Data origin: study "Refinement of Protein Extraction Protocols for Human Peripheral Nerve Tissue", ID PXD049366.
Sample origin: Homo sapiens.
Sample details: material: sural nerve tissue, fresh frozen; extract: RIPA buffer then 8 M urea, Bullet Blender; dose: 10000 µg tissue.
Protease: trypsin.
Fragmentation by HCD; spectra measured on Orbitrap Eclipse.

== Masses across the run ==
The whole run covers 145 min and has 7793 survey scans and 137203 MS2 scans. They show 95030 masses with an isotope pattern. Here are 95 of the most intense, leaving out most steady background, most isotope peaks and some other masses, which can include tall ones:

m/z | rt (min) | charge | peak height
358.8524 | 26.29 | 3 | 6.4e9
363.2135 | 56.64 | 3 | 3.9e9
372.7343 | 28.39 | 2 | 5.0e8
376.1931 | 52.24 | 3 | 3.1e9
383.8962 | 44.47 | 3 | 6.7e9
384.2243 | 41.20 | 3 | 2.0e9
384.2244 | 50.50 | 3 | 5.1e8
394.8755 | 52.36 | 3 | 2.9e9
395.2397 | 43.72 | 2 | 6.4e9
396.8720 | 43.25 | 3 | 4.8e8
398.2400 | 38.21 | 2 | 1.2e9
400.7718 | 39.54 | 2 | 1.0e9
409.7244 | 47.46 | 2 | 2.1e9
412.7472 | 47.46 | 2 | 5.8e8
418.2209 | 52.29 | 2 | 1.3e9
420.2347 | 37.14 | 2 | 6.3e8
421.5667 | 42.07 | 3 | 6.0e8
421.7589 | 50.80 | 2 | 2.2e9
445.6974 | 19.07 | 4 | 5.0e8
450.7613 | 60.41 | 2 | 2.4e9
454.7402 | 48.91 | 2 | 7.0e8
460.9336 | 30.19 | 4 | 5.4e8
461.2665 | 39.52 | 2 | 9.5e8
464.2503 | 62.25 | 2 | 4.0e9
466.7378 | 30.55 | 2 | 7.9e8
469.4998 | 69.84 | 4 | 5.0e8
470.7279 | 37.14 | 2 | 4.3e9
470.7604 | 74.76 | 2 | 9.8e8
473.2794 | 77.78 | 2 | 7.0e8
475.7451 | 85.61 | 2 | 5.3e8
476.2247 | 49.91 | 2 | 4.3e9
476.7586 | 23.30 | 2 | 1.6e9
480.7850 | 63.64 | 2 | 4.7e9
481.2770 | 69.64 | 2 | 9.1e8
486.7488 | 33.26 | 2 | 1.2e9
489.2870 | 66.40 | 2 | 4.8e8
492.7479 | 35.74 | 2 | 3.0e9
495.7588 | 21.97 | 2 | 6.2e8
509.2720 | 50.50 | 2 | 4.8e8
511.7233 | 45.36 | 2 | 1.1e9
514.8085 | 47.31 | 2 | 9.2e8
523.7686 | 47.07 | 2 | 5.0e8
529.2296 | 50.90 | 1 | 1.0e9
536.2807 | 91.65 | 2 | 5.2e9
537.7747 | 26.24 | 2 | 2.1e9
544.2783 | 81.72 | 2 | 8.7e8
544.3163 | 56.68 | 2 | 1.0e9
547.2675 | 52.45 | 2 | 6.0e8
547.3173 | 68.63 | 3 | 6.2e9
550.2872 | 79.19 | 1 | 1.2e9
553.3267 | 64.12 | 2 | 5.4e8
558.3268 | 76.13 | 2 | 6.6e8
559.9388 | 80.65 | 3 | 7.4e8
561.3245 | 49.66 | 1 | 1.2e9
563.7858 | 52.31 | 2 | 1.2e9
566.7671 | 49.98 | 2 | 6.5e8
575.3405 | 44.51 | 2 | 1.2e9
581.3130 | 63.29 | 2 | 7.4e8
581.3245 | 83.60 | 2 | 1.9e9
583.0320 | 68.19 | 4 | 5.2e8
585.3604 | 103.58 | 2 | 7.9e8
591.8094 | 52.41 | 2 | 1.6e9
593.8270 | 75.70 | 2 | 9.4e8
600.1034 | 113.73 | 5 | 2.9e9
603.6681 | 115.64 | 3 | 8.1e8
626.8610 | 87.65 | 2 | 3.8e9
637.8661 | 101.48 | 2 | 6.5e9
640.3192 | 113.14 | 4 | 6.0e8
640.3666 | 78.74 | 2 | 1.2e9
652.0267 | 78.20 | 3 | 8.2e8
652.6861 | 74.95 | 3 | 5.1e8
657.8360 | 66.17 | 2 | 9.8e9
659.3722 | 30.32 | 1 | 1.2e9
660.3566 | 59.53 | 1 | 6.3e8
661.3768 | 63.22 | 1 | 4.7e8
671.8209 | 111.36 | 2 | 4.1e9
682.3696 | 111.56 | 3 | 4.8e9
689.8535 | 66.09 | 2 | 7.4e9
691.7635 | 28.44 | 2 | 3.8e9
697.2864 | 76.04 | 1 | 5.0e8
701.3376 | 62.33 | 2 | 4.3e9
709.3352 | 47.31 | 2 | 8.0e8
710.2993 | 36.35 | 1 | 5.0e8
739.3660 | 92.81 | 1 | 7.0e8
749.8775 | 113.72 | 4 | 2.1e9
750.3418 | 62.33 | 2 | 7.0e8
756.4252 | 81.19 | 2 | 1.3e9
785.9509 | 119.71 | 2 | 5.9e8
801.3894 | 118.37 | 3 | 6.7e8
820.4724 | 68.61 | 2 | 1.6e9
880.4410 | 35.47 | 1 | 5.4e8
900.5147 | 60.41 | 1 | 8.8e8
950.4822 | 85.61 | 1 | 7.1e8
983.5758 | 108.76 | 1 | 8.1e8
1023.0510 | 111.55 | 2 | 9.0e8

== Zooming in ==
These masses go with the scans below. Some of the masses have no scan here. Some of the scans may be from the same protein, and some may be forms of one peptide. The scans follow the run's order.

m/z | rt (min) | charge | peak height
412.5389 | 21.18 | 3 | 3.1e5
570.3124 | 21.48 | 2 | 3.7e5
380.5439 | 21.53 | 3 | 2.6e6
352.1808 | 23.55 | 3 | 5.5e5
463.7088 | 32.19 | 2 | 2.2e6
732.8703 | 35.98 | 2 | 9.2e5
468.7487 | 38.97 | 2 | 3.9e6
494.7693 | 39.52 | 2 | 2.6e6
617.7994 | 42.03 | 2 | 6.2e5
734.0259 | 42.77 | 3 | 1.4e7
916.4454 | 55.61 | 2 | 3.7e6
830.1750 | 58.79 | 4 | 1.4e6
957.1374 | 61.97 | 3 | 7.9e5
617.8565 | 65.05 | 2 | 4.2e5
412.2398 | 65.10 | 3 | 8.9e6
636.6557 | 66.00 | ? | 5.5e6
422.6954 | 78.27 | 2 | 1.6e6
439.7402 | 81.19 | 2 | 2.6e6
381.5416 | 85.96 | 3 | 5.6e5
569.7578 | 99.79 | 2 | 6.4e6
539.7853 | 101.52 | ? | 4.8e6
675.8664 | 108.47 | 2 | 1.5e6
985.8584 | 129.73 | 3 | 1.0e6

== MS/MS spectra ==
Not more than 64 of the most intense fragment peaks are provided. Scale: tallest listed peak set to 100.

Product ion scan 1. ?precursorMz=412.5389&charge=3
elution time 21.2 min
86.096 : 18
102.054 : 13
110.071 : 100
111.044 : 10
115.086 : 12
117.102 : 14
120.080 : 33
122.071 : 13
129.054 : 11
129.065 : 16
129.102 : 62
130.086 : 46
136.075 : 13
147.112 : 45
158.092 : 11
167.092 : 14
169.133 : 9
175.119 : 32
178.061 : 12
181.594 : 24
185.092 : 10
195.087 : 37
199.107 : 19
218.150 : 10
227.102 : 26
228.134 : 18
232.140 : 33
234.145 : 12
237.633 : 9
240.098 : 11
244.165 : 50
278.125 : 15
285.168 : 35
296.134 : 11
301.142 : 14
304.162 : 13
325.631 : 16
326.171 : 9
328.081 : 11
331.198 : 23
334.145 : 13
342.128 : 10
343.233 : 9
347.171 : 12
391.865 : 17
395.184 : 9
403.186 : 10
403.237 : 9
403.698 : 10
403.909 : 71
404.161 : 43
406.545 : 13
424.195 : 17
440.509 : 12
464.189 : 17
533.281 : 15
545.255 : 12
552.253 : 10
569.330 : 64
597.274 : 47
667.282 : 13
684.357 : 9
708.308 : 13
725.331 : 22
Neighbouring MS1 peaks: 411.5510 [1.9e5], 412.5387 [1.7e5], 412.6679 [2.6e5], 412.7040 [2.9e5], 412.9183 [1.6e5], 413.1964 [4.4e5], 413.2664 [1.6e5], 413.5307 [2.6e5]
Hits:
* GHTQQDPEVPK [0.99]
Marked peaks:
102.054	Imm-E
110.071	Imm-H
129.102	y1-H2O
130.086	y1-NH3
147.112	y1
167.092	a2
195.087	b2
244.165	y2
278.125	b3-H2O
285.168	y5++
296.134	b3
325.631	b6-NH3++
326.171	internal-PEV
334.145	b6++
342.128	internal-DPE
343.233	y3
424.195	b4
545.255	b10++
552.253	b5
569.330	y5
667.282	b6
684.357	y6

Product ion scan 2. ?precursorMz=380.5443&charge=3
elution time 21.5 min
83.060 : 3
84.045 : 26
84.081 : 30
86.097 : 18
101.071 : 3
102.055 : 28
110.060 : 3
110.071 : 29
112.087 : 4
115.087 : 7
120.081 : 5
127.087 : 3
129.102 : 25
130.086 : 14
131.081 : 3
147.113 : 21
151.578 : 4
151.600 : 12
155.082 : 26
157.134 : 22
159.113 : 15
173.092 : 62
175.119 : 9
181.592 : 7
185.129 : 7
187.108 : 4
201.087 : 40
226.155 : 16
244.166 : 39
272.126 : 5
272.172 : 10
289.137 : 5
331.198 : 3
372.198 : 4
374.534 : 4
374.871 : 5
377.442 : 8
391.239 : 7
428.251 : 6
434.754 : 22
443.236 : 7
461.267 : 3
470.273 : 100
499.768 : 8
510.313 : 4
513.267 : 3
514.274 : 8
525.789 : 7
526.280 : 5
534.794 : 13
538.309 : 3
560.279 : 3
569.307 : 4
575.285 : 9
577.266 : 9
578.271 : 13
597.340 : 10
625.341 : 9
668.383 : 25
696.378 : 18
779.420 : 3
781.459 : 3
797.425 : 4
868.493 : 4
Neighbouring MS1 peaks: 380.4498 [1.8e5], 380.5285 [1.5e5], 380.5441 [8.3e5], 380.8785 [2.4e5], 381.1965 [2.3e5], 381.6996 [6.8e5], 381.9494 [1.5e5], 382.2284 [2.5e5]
Hits:
* AEASGARPGVPK [0.99]
Marked peaks:
84.045	Imm-E-H2O
84.081	Imm-K-NH3
102.055	Imm-E
112.087	Imm-R-NH3
127.087	internal-PG-CO
129.102	y1-H2O
130.086	y1-NH3
147.113	y1
155.082	internal-PG
173.092	a2
201.087	b2
226.155	y2-H2O
244.166	y2
272.126	b3
372.198	internal-SGAR
374.871	prec-NH3+++
391.239	y8++
434.754	y9++
461.267	y10-H2O++
470.273	y10++
525.789	y11-H2O++
526.280	y11-NH3++
534.794	y11++
868.493	y9

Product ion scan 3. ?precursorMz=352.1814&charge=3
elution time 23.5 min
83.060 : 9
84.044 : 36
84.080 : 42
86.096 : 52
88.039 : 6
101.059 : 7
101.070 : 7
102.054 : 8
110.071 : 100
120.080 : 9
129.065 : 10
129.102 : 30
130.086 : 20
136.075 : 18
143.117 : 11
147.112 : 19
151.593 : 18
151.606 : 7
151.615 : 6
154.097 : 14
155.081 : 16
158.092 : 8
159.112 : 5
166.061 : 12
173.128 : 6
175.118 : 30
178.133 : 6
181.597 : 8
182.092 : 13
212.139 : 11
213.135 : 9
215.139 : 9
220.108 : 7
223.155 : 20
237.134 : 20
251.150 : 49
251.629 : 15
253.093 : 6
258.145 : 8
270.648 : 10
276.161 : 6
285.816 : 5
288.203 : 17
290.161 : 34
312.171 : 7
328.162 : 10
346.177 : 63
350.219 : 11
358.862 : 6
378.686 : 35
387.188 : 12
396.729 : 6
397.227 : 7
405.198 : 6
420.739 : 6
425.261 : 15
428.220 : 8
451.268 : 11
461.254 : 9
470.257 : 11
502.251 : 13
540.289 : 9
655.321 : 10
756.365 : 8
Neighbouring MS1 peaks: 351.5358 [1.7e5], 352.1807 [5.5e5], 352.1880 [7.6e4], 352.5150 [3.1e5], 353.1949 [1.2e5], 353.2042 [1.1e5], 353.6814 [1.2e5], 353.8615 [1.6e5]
Hits:
* QAVTDDHIR [0.99]
Marked peaks:
84.044	Imm-Q-NH3
86.096	Imm-L/I
88.039	Imm-D
101.070	a1
110.071	Imm-H
158.092	y1-NH3
175.118	y1
182.092	b2-H2O
213.135	y3++
270.648	y4++
285.816	y7+++
288.203	y2
328.162	y5++
346.177	prec-H2O+++
378.686	y6++
387.188	internal-AVTD
425.261	y3
428.220	y7++
540.289	y4
655.321	y5
756.365	y6

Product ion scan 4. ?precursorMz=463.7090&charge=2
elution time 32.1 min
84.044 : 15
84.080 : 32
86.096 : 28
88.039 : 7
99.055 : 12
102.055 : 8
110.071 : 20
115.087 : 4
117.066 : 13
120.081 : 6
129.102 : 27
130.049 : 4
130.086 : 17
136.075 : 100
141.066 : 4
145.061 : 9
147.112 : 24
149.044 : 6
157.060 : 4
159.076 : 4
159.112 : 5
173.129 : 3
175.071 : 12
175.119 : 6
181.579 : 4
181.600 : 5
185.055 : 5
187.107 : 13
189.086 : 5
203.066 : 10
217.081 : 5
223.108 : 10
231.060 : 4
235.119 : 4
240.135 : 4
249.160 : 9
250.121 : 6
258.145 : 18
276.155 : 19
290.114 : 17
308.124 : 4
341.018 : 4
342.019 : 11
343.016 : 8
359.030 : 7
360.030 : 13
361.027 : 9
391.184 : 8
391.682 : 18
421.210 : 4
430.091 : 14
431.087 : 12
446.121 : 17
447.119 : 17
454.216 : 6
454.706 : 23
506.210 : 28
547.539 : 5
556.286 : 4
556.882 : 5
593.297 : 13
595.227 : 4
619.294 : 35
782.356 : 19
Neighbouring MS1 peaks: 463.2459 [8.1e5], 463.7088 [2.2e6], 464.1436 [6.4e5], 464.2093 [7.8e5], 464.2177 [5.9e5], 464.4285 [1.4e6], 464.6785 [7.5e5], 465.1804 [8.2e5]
Hits:
* GSYLDDEK [0.99]
Marked peaks:
84.044	Imm-E-H2O
84.080	Imm-K-NH3
86.096	Imm-L/I
88.039	Imm-D
102.055	Imm-E
117.066	a2
129.102	y1-H2O
130.086	y1-NH3
136.075	Imm-Y
145.061	b2
147.112	y1
203.066	internal-DD-CO
231.060	internal-DD
258.145	y2-H2O
276.155	y2
290.114	b3-H2O
308.124	b3
391.184	y3
391.682	y6++
421.210	b4
454.706	prec-H2O++
506.210	y4
619.294	y5
782.356	y6

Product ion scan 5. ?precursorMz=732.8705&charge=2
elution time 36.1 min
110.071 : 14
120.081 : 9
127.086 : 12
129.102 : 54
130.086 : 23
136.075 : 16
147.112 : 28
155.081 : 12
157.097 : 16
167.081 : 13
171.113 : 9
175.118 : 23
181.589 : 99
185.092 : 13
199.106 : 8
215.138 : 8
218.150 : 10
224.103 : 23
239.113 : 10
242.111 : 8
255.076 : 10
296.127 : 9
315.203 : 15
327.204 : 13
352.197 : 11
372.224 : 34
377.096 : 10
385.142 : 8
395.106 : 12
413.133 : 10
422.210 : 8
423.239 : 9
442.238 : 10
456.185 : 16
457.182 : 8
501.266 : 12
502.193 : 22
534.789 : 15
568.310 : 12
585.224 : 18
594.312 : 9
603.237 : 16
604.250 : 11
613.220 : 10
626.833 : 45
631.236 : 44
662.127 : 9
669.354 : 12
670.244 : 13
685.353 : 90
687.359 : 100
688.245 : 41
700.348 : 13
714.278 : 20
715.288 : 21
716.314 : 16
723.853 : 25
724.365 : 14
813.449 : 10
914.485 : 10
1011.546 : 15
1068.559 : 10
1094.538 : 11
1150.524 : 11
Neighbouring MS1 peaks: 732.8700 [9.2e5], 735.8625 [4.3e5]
Hits:
* [Gln->pyro-Glu]-QTPSGPTKPSEGPAK [0.99]
Marked peaks:
129.102	y1-H2O
130.086	y1-NH3
147.112	y1
185.092	a2
218.150	y2
224.103	internal-PSG-H2O
242.111	internal-PSG
315.203	y3
327.204	internal-PTK
372.224	y4
501.266	y5
534.789	y11++
568.310	internal-PSGPTK
626.833	y13++
685.353	y7
724.365	prec-NH3++
813.449	y8
914.485	y9
1011.546	y10
1068.559	y11
1150.524	b12

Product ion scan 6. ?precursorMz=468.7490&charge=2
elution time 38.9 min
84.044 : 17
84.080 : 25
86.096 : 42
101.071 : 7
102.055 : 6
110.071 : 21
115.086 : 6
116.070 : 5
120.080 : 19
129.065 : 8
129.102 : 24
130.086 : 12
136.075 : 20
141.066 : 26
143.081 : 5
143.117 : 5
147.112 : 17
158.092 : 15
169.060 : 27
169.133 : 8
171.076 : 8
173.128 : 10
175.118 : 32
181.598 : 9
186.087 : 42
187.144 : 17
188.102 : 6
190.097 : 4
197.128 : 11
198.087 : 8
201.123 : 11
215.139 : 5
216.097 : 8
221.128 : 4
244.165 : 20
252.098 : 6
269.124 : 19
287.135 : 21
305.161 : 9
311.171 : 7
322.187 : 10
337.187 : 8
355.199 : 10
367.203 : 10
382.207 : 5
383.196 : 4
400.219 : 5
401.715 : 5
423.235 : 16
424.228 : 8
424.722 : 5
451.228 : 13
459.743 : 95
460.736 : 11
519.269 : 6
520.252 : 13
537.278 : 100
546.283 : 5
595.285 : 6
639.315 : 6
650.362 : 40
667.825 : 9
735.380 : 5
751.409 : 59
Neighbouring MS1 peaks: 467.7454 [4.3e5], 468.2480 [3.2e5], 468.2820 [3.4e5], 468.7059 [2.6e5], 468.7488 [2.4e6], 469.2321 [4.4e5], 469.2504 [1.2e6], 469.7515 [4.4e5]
Hits:
* ANTINTFR [0.99]
Marked peaks:
86.096	Imm-L/I
120.080	Imm-F
158.092	a2
169.060	b2-NH3
175.118	y1
186.087	b2
187.144	internal-TI-CO
188.102	internal-NT-CO
197.128	internal-TI-H2O
198.087	internal-NT-H2O
215.139	internal-TI
216.097	internal-NT
269.124	b3-H2O
287.135	b3
305.161	y2-NH3
322.187	y2
367.203	y6-H2O++
382.207	b4-H2O
383.196	b4-NH3
400.219	b4
423.235	y3
424.228	y7-H2O++
459.743	prec-H2O++
519.269	y4-H2O
520.252	y4-NH3
537.278	y4
650.362	y5
751.409	y6

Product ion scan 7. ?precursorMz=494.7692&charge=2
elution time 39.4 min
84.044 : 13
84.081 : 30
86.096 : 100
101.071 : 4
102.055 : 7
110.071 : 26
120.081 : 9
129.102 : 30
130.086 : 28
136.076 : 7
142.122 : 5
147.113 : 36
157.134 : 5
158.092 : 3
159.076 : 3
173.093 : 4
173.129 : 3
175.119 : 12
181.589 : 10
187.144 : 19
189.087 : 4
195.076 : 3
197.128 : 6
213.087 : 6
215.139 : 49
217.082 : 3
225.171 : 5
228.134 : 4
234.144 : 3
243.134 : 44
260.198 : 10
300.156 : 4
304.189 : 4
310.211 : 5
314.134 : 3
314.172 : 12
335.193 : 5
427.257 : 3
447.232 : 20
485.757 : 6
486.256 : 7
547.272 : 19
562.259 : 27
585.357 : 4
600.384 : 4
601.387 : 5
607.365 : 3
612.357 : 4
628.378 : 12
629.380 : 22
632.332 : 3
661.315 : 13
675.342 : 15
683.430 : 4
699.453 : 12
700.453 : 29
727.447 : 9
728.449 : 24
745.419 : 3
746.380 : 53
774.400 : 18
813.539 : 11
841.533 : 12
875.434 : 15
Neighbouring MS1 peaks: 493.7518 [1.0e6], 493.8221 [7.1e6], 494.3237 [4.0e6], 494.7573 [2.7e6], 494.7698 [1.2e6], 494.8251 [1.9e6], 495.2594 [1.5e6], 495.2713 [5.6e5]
Hits:
* ITINPDTSK [0.99]
Marked peaks:
84.081	Imm-K-NH3
86.096	Imm-L/I
129.102	y1-H2O
130.086	y1-NH3
147.113	y1
187.144	a2
197.128	b2-H2O
215.139	b2
234.144	y2
310.211	b3-H2O
314.134	internal-PDT
335.193	y3
486.256	prec-NH3++
547.272	y5
661.315	y6
774.400	y7
Apparently also in the isolation window: LEALDANSR, 2+, precursor 494.76. Ions: y1 175.119, b2 243.134, b3 314.172, b4 427.257, y4 447.232, y5 562.259, y6 675.342, y7 746.380

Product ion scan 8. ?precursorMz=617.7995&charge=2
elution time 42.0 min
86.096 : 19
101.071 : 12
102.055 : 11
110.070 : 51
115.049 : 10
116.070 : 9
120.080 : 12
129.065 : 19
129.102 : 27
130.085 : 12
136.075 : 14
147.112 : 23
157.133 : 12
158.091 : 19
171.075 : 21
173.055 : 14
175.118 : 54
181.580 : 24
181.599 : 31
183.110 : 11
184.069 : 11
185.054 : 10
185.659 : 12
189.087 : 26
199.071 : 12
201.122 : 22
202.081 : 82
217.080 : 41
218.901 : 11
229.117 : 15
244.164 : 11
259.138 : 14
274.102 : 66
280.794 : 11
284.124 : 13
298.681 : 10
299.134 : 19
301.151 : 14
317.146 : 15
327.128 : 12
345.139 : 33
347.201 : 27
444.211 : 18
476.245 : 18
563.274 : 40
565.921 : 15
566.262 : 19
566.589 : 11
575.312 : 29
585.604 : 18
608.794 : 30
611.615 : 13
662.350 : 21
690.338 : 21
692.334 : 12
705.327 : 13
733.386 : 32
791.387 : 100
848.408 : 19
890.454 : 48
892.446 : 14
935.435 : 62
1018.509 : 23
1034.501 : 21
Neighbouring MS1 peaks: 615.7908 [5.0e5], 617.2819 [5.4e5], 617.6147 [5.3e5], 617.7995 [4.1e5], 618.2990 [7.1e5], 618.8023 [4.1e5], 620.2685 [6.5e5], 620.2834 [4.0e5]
Hits:
* TDGAVTDVEATR [0.99]
Marked peaks:
102.055	Imm-E
158.091	y1-NH3
175.118	y1
189.087	a2
199.071	b2-H2O
217.080	b2
259.138	y2-NH3
274.102	b3
317.146	a4
327.128	b4-H2O
345.139	b4
347.201	y3
444.211	b5
476.245	y4
575.312	y5
608.794	prec-H2O++
690.338	y6
791.387	y7
890.454	y8
1018.509	y10

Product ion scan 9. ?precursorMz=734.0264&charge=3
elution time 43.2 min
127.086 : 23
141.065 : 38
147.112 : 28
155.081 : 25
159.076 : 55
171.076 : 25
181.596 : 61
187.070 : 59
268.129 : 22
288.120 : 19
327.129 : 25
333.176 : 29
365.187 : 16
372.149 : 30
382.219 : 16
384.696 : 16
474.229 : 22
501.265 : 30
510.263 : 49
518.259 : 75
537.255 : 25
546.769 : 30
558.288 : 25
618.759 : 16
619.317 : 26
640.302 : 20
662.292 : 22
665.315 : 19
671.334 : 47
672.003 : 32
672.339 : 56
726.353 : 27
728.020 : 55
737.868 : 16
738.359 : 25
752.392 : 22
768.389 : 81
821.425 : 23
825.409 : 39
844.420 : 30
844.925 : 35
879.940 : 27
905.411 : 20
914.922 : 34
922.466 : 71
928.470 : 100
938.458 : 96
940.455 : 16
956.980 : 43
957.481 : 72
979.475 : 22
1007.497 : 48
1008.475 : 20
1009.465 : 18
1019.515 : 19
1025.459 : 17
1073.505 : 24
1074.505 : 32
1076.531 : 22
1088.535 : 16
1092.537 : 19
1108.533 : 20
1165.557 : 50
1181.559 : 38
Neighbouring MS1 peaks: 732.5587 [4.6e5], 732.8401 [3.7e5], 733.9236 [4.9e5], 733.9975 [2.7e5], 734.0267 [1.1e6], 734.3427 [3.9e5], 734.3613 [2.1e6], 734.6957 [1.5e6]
Hits:
* GETGPAGRPGEVGPP[Oxidation]GPP[Oxidation]GPAGEK [0.70]
Marked peaks:
127.086	internal-GP-CO
147.112	y1
155.081	internal-GP
159.076	a2
171.076	internal-P[Oxidation]G
187.070	b2
268.129	internal-GPP[Oxidation]
288.120	b3
327.129	b4-H2O
333.176	y3
382.219	internal-PAGR
384.696	y8++
501.265	y5
518.259	y11++
546.769	y12++
558.288	y6
671.334	y7
672.003	y22+++
672.339	y22+++ isotope
726.353	b8
728.020	prec-H2O+++
737.868	y16++
768.389	y8
825.409	y9
844.420	y18++
844.925	y18++ isotope
879.940	y19++
928.470	y20++
938.458	y10
956.980	y21++
957.481	y21++ isotope
1007.497	y22++
1009.465	b11
1074.505	y12-H2O
1092.537	y12
1108.533	b12
1165.557	b13

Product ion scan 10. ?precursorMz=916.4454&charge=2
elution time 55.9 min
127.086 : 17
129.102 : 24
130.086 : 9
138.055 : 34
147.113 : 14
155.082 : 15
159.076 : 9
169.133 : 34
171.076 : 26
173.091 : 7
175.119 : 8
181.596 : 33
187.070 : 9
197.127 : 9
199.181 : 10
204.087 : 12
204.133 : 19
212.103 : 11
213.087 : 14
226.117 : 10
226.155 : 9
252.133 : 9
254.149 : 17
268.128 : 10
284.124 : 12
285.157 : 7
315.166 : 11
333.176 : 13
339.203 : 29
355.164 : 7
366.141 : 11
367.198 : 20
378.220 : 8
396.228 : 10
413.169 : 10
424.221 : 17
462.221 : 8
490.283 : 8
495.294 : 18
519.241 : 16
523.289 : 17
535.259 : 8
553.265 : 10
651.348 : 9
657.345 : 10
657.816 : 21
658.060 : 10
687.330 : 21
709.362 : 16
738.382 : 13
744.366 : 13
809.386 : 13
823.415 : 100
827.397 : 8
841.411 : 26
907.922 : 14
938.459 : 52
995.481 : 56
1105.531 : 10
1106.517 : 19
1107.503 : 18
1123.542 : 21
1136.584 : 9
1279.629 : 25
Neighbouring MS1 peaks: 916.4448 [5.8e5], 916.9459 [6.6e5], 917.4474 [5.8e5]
Hits:
* GEP[Oxidation]GPVGVQGPPGPAGEEGK [0.70]
Marked peaks:
127.086	internal-GP-CO
129.102	y1-H2O
130.086	y1-NH3
147.113	y1
155.082	internal-GP
159.076	a2
169.133	internal-PV-CO
171.076	internal-P[Oxidation]G
187.070	b2
197.127	internal-PV
204.133	y2
226.117	internal-GPA
252.133	internal-GPP
254.149	internal-GPV
268.128	internal-P[Oxidation]GP
285.157	internal-GVQ
315.166	y3-H2O
333.176	y3
355.164	internal-PAGE
367.198	internal-P[Oxidation]GPV
424.221	internal-P[Oxidation]GPVG
462.221	y4
519.241	y5
523.289	internal-P[Oxidation]GPVGV
535.259	b6-H2O
553.265	b6
687.330	y7
709.362	b8
738.382	y16++
744.366	y8
823.415	y18++
841.411	y9
907.922	prec-NH3++
938.459	y10
995.481	y11
1105.531	y12-H2O
1106.517	y12-NH3
1123.542	y12
1279.629	y14

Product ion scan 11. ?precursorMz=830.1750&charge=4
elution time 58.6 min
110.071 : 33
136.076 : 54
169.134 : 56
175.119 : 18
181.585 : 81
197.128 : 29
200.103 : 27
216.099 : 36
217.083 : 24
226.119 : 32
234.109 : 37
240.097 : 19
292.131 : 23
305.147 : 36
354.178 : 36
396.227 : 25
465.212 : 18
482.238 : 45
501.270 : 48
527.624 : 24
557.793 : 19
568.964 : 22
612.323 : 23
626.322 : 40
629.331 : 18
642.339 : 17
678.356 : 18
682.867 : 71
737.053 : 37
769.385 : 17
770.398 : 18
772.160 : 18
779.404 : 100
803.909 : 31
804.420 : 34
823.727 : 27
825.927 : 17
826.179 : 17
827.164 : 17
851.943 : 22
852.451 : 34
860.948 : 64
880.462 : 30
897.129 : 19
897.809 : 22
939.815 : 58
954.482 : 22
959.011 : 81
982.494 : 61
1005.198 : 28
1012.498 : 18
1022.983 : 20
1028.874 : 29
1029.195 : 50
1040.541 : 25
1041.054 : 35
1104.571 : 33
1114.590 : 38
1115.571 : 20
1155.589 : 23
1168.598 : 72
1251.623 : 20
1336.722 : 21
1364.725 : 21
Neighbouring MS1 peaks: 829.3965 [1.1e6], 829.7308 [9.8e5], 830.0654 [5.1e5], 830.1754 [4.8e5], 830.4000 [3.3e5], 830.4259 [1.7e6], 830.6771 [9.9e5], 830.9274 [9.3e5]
Hits:
* RPLEQQQPHHIPTSAPVYQQPQQQPVAQS [0.90]
Marked peaks:
110.071	Imm-H
136.076	Imm-Y
169.134	internal-PV-CO
175.119	b3-H2O++
197.128	internal-PV
200.103	internal-AQ
216.099	y2-H2O
217.083	y2-NH3
226.119	internal-QP
234.109	y2
292.131	internal-YQ
305.147	y3
354.178	internal-QQP
396.227	internal-QPVA
482.238	internal-QQQP
501.270	y5
557.793	b9++
626.322	b10++
629.331	y6
678.356	internal-PQQQPV
682.867	b11++
779.404	b20+++
825.927	prec-NH3++++
826.179	prec-NH3++++ isotope
851.943	b15-H2O++
852.451	b15-H2O++ isotope
860.948	b15++
880.462	b7
897.129	b23+++
939.815	b24+++
959.011	b17++
982.494	y9
1005.198	b26+++
1028.874	b27+++
1040.541	b18++
1104.571	b19++
1114.590	b9
1168.598	b20++
1251.623	b10
1336.722	a11
1364.725	b11

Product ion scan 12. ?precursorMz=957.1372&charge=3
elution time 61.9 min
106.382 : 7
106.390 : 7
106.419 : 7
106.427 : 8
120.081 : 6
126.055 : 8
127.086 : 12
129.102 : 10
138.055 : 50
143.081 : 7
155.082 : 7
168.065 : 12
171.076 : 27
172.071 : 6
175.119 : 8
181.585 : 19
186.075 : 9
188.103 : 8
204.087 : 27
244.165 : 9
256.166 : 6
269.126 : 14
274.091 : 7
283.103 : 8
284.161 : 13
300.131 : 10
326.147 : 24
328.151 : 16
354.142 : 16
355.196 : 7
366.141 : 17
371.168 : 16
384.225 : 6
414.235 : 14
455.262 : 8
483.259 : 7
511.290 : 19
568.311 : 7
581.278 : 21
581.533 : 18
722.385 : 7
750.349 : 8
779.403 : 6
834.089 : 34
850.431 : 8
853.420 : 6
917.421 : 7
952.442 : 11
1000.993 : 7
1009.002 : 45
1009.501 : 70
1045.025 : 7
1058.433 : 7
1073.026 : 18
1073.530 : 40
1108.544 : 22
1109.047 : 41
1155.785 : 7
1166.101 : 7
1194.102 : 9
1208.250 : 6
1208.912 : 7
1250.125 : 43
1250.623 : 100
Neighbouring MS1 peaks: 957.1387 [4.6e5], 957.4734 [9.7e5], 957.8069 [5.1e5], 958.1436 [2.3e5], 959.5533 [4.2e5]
Hits:
* GANGAP[Oxidation]GIAGAP[Oxidation]GFP[Oxidation]GARGPSGPQGPGGPP[Oxidation]GPK [0.35]
Marked peaks:
120.081	Imm-F
129.102	y1-H2O
244.165	y2
269.126	internal-GPGG
283.103	b4-NH3
284.161	y3-NH3
300.131	b4
354.142	b5-NH3
355.196	internal-AP[Oxidation]GI
371.168	b5
414.235	y4
483.259	internal-P[Oxidation]GIAGA
511.290	y5
568.311	y6
722.385	y8
779.403	y9
850.431	y19++
853.420	b11
1009.002	y22++
1009.501	y22++ isotope
1073.026	y24++
1073.530	y24++ isotope
1108.544	y25++
1109.047	y25++ isotope
1250.125	y28++
1250.623	y28++ isotope

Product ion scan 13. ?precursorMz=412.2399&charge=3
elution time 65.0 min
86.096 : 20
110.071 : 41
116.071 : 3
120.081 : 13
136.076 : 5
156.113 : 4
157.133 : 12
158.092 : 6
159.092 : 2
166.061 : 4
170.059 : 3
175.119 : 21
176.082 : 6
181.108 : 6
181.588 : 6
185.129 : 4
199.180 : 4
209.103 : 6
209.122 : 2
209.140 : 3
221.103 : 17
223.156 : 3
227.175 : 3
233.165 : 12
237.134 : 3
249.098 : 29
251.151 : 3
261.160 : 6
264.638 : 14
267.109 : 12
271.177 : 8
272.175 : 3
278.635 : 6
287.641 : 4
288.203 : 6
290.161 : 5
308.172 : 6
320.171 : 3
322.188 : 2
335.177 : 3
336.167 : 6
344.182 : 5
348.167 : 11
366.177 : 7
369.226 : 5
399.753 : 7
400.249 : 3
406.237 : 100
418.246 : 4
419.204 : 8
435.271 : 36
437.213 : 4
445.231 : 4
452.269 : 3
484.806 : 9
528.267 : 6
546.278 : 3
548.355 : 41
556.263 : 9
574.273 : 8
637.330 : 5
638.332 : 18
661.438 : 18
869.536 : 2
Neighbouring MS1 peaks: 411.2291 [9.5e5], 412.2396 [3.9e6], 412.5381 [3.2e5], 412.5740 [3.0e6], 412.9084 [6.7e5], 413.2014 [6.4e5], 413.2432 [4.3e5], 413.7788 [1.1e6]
Hits:
* EHVAHLLFLR [0.99]
Marked peaks:
86.096	Imm-L/I
110.071	Imm-H
120.081	Imm-F
158.092	y1-NH3
175.119	y1
181.108	internal-AH-CO
199.180	internal-LL-CO
209.103	internal-AH
209.140	internal-HV-CO
223.156	internal-HL-CO
227.175	internal-LL
233.165	internal-LF-CO
237.134	internal-HV
249.098	b2-H2O
251.151	internal-HL
261.160	internal-LF
267.109	b2
271.177	y2-NH3
278.635	b5-H2O++
287.641	b5++
288.203	y2
308.172	internal-HVA
322.188	internal-AHL
335.177	b6-H2O++
344.182	b6++
348.167	b3-H2O
366.177	b3
369.226	y9+++
399.753	y6++
406.237	prec-H2O+++
418.246	y3-NH3
419.204	b4-H2O
435.271	y3
437.213	b4
445.231	internal-HVAH
484.806	y8++
546.278	a5
548.355	y4
556.263	b5-H2O
574.273	b5
661.438	y5
869.536	y7

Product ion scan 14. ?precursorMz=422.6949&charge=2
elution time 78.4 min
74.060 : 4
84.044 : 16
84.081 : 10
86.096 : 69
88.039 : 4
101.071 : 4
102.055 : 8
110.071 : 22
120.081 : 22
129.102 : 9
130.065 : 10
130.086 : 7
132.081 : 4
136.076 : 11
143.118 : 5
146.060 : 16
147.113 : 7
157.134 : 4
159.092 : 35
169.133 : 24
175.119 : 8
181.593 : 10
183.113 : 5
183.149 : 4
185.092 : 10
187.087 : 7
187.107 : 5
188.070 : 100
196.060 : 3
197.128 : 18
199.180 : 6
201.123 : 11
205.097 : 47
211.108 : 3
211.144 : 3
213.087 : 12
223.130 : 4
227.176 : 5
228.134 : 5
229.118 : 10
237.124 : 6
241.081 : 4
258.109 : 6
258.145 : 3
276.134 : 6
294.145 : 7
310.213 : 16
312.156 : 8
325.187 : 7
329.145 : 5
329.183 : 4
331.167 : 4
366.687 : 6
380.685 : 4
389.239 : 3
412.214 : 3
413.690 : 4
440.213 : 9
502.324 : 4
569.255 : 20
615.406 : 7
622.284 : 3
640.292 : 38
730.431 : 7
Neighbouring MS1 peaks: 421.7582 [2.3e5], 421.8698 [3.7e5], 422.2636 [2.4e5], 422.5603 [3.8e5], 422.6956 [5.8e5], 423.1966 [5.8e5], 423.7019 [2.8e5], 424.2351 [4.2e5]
Hits:
* DPVQEAW [0.95]
Marked peaks:
84.044	Imm-E-H2O
88.039	a1
101.071	Imm-Q
102.055	Imm-E
159.092	Imm-W
185.092	a2
187.087	y1-H2O
205.097	y1
213.087	b2
276.134	y2
294.145	b3-H2O
312.156	b3
325.187	internal-PVQ
329.145	internal-QEA
413.690	prec-H2O++
440.213	b4
569.255	b5
622.284	b6-H2O
640.292	b6

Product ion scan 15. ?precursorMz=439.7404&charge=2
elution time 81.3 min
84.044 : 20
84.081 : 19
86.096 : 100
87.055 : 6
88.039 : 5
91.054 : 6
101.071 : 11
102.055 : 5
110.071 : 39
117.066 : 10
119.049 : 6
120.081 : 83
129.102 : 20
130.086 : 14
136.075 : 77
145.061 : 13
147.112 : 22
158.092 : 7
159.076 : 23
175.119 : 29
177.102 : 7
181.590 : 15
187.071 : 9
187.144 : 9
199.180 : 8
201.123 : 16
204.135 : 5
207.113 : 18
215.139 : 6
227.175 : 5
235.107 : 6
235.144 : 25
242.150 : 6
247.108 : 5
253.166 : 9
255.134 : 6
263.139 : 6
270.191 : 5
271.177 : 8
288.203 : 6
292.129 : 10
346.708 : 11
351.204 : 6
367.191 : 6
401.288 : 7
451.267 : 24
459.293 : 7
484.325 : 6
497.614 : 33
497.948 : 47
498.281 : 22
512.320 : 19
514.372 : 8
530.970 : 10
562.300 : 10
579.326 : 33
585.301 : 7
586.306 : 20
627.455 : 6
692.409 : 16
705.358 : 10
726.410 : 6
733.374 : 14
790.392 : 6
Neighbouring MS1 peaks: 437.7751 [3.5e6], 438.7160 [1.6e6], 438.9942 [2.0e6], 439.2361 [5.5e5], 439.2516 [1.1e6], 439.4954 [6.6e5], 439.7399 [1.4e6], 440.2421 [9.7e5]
Hits:
* EGIQYLR [0.98]
Marked peaks:
84.044	Imm-E-H2O
86.096	Imm-L/I
101.071	Imm-Q
102.055	a1
136.075	Imm-Y
158.092	y1-NH3
159.076	a2
175.119	y1
187.071	b2
270.191	y2-H2O
271.177	y2-NH3
288.203	y2
346.708	y5++
451.267	y3
562.300	y4-NH3
579.326	y4
692.409	y5

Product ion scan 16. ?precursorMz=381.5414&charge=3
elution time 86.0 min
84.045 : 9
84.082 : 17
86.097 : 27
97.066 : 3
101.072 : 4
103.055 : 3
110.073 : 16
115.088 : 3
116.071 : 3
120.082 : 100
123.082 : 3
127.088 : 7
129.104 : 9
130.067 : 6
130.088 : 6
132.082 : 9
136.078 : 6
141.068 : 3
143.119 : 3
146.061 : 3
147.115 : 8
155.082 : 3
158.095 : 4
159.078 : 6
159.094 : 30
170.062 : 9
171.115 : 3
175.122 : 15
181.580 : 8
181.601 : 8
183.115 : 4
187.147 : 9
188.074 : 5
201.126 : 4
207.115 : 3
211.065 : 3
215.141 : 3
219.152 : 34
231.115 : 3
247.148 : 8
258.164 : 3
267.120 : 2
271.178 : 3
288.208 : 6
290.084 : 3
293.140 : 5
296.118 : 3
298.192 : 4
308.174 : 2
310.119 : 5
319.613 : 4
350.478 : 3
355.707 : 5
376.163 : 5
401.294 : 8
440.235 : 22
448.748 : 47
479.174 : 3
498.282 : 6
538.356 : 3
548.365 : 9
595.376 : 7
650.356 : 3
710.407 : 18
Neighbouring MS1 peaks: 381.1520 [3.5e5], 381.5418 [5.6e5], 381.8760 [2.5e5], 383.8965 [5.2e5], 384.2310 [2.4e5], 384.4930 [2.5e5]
Hits:
* FVWN[Deamidated]GHLLR [0.99]
Marked peaks:
86.097	Imm-L/I
110.073	Imm-H
120.082	Imm-F
158.095	y1-NH3
159.094	Imm-W
175.122	y1
219.152	a2
247.148	b2
271.178	y2-NH3
288.208	y2
298.192	y5++
308.174	internal-GHL
310.119	internal-N[Deamidated]GH
355.707	y6++
401.294	y3
440.235	y7-NH3++
448.748	y7++
498.282	y8++
538.356	y4
595.376	y5
710.407	y6

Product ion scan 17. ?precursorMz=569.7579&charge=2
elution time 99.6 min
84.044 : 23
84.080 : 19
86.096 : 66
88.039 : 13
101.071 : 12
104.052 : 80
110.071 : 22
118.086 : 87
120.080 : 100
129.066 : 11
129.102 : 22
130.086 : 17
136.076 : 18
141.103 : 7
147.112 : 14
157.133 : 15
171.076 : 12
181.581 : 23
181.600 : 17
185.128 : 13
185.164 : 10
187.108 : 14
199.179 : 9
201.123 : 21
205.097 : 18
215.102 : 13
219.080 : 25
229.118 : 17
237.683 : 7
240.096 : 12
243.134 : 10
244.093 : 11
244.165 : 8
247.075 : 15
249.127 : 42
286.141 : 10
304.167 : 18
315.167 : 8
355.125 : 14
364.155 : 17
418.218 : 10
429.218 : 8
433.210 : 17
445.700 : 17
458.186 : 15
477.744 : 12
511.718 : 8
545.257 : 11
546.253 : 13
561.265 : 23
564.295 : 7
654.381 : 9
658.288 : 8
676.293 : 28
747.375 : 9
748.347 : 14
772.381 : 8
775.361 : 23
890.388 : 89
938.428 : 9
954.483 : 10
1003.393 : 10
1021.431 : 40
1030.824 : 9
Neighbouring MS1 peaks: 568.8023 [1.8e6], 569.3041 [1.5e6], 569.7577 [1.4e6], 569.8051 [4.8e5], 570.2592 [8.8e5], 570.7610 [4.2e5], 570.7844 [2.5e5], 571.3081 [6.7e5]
Hits:
* FGVEQDVDMV [0.99]
Marked peaks:
84.044	Imm-E-H2O
88.039	Imm-D
101.071	Imm-Q
104.052	Imm-M
118.086	y1
120.080	Imm-F
187.108	internal-DV-CO
201.123	internal-VE-CO
205.097	b2
215.102	internal-DV
219.080	internal-DM-CO
229.118	internal-VE
244.093	internal-QD
247.075	internal-DM
249.127	y2
286.141	internal-GVE
304.167	b3
364.155	y3
433.210	b4
458.186	internal-QDVD
561.265	b5
658.288	b6-H2O
676.293	b6
775.361	b7
890.388	b8
1021.431	b9

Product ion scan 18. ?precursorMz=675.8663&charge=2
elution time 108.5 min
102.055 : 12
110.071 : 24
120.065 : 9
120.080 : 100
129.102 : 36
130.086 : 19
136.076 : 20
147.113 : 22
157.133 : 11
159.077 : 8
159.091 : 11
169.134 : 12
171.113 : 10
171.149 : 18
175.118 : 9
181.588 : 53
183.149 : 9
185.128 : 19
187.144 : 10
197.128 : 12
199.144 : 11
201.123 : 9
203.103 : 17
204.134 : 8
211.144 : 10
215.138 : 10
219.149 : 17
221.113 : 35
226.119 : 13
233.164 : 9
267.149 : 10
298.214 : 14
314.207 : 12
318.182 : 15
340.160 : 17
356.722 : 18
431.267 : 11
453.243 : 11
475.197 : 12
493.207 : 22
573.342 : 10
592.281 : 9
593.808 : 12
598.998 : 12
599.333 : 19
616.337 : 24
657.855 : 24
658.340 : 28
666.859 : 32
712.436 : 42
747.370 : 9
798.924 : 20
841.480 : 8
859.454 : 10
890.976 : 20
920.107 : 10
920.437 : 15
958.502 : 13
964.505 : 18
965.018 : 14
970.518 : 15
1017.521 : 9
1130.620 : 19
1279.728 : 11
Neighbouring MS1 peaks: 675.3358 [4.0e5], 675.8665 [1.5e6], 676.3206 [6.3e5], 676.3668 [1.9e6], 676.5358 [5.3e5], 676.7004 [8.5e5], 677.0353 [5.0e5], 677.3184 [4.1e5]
Hits:
* IAIFGATGQTGLTT [0.99]
Marked peaks:
102.055	y1-H2O
120.065	y1
120.080	Imm-F
157.133	a2
185.128	b2
203.103	y2-H2O
221.113	y2
298.214	b3
318.182	internal-IFG
573.342	b6
666.859	prec-H2O++
859.454	b9
1017.521	b11
1130.620	b12

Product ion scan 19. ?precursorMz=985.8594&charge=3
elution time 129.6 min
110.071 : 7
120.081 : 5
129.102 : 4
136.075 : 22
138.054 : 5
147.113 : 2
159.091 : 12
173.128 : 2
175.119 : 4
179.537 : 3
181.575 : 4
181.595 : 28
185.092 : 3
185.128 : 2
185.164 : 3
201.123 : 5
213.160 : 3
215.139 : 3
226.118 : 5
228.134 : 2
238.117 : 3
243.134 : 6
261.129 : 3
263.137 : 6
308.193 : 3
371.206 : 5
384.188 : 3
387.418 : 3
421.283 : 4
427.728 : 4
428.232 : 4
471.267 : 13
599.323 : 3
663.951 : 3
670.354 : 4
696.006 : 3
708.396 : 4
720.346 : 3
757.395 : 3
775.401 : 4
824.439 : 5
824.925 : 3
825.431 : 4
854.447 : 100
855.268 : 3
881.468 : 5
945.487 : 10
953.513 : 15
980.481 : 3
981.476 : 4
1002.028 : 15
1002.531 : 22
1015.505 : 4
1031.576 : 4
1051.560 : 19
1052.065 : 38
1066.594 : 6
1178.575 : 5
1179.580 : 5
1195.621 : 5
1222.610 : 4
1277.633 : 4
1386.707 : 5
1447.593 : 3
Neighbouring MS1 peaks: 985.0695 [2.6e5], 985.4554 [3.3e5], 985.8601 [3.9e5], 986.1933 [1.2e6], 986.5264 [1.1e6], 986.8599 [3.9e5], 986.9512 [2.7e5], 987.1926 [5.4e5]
Hits:
* LAWPPLLTADSGYYVLELVPSAQPGAAR [0.90]
Marked peaks:
136.075	Imm-Y
159.091	Imm-W
175.119	y1
185.128	b2
226.118	internal-PGA
308.193	internal-PPL
371.206	b3
384.188	internal-PSAQ
421.283	internal-PPLL
427.728	y9++
428.232	y9++ isotope
471.267	y5
599.323	y6
670.354	y7
757.395	y8
854.447	y9
953.513	y10
1066.594	y11

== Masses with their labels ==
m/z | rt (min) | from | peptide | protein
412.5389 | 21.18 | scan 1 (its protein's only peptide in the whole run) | GHTQQDPEVPK | IFI35 (rests on one peptide)
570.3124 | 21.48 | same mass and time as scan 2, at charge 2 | AEASGARPGVPK | VWA1
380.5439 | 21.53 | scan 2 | AEASGARPGVPK | VWA1
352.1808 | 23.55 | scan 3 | QAVTDDHIR | BLVRB
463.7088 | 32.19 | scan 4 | GSYLDDEK | ORM2
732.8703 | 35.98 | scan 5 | [Gln->pyro-Glu]-QTPSGPTKPSEGPAK | LMOD1
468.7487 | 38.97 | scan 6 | ANTINTFR | EFEMP1
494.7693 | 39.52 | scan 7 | ITINPDTSK | IGHV6-1
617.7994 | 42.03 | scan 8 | TDGAVTDVEATR | CPNE1
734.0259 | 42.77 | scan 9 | GETGPAGRPGEVGPP[Oxidation]GPP[Oxidation]GPAGEK (uncertain) | COL1A1, if the peptide is right
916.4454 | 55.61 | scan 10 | GEP[Oxidation]GPVGVQGPPGPAGEEGK (uncertain) | COL1A1, if the peptide is right
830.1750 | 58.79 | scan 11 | RPLEQQQPHHIPTSAPVYQQPQQQPVAQS | LASP1
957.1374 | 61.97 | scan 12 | GANGAP[Oxidation]GIAGAP[Oxidation]GFP[Oxidation]GARGPSGPQGPGGPP[Oxidation]GPK (only a guess) | COL1A1, if the peptide is right
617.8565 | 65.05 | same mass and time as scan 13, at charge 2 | EHVAHLLFLR | ORM2
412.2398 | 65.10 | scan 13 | EHVAHLLFLR | ORM2
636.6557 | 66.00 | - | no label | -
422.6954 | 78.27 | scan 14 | DPVQEAW | PKM
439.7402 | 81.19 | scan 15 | EGIQYLR | RPS10
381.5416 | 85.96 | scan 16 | FVWN[Deamidated]GHLLR | SACM1L
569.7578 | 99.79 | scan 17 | FGVEQDVDMV | PKM
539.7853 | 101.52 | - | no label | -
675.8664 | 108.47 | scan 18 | IAIFGATGQTGLTT | BLVRB
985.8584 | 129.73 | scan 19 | LAWPPLLTADSGYYVLELVPSAQPGAAR | VWA1

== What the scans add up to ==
- Scans 2 and 19: 2 peptides of von Willebrand factor A domain-containing protein 1 (VWA1, Q6PCB0). These scans cover residues 126-137 and 230-257 of its 445 residues.
- Scans 3 and 18: 2 peptides of Flavin reductase (NADPH) (BLVRB, P30043). These scans cover residues 6-19 and 126-134 of its 206 residues.
- Scans 4 and 13: 2 peptides of Alpha-1-acid glycoprotein 2 (ORM2, P19652). These scans cover residues 114-123 and 131-138 of its 201 residues.
- Scans 14 and 17: 2 peptides of Pyruvate kinase PKM (PKM, P14618). These scans cover residues 231-240 and 476-482 of its 531 residues.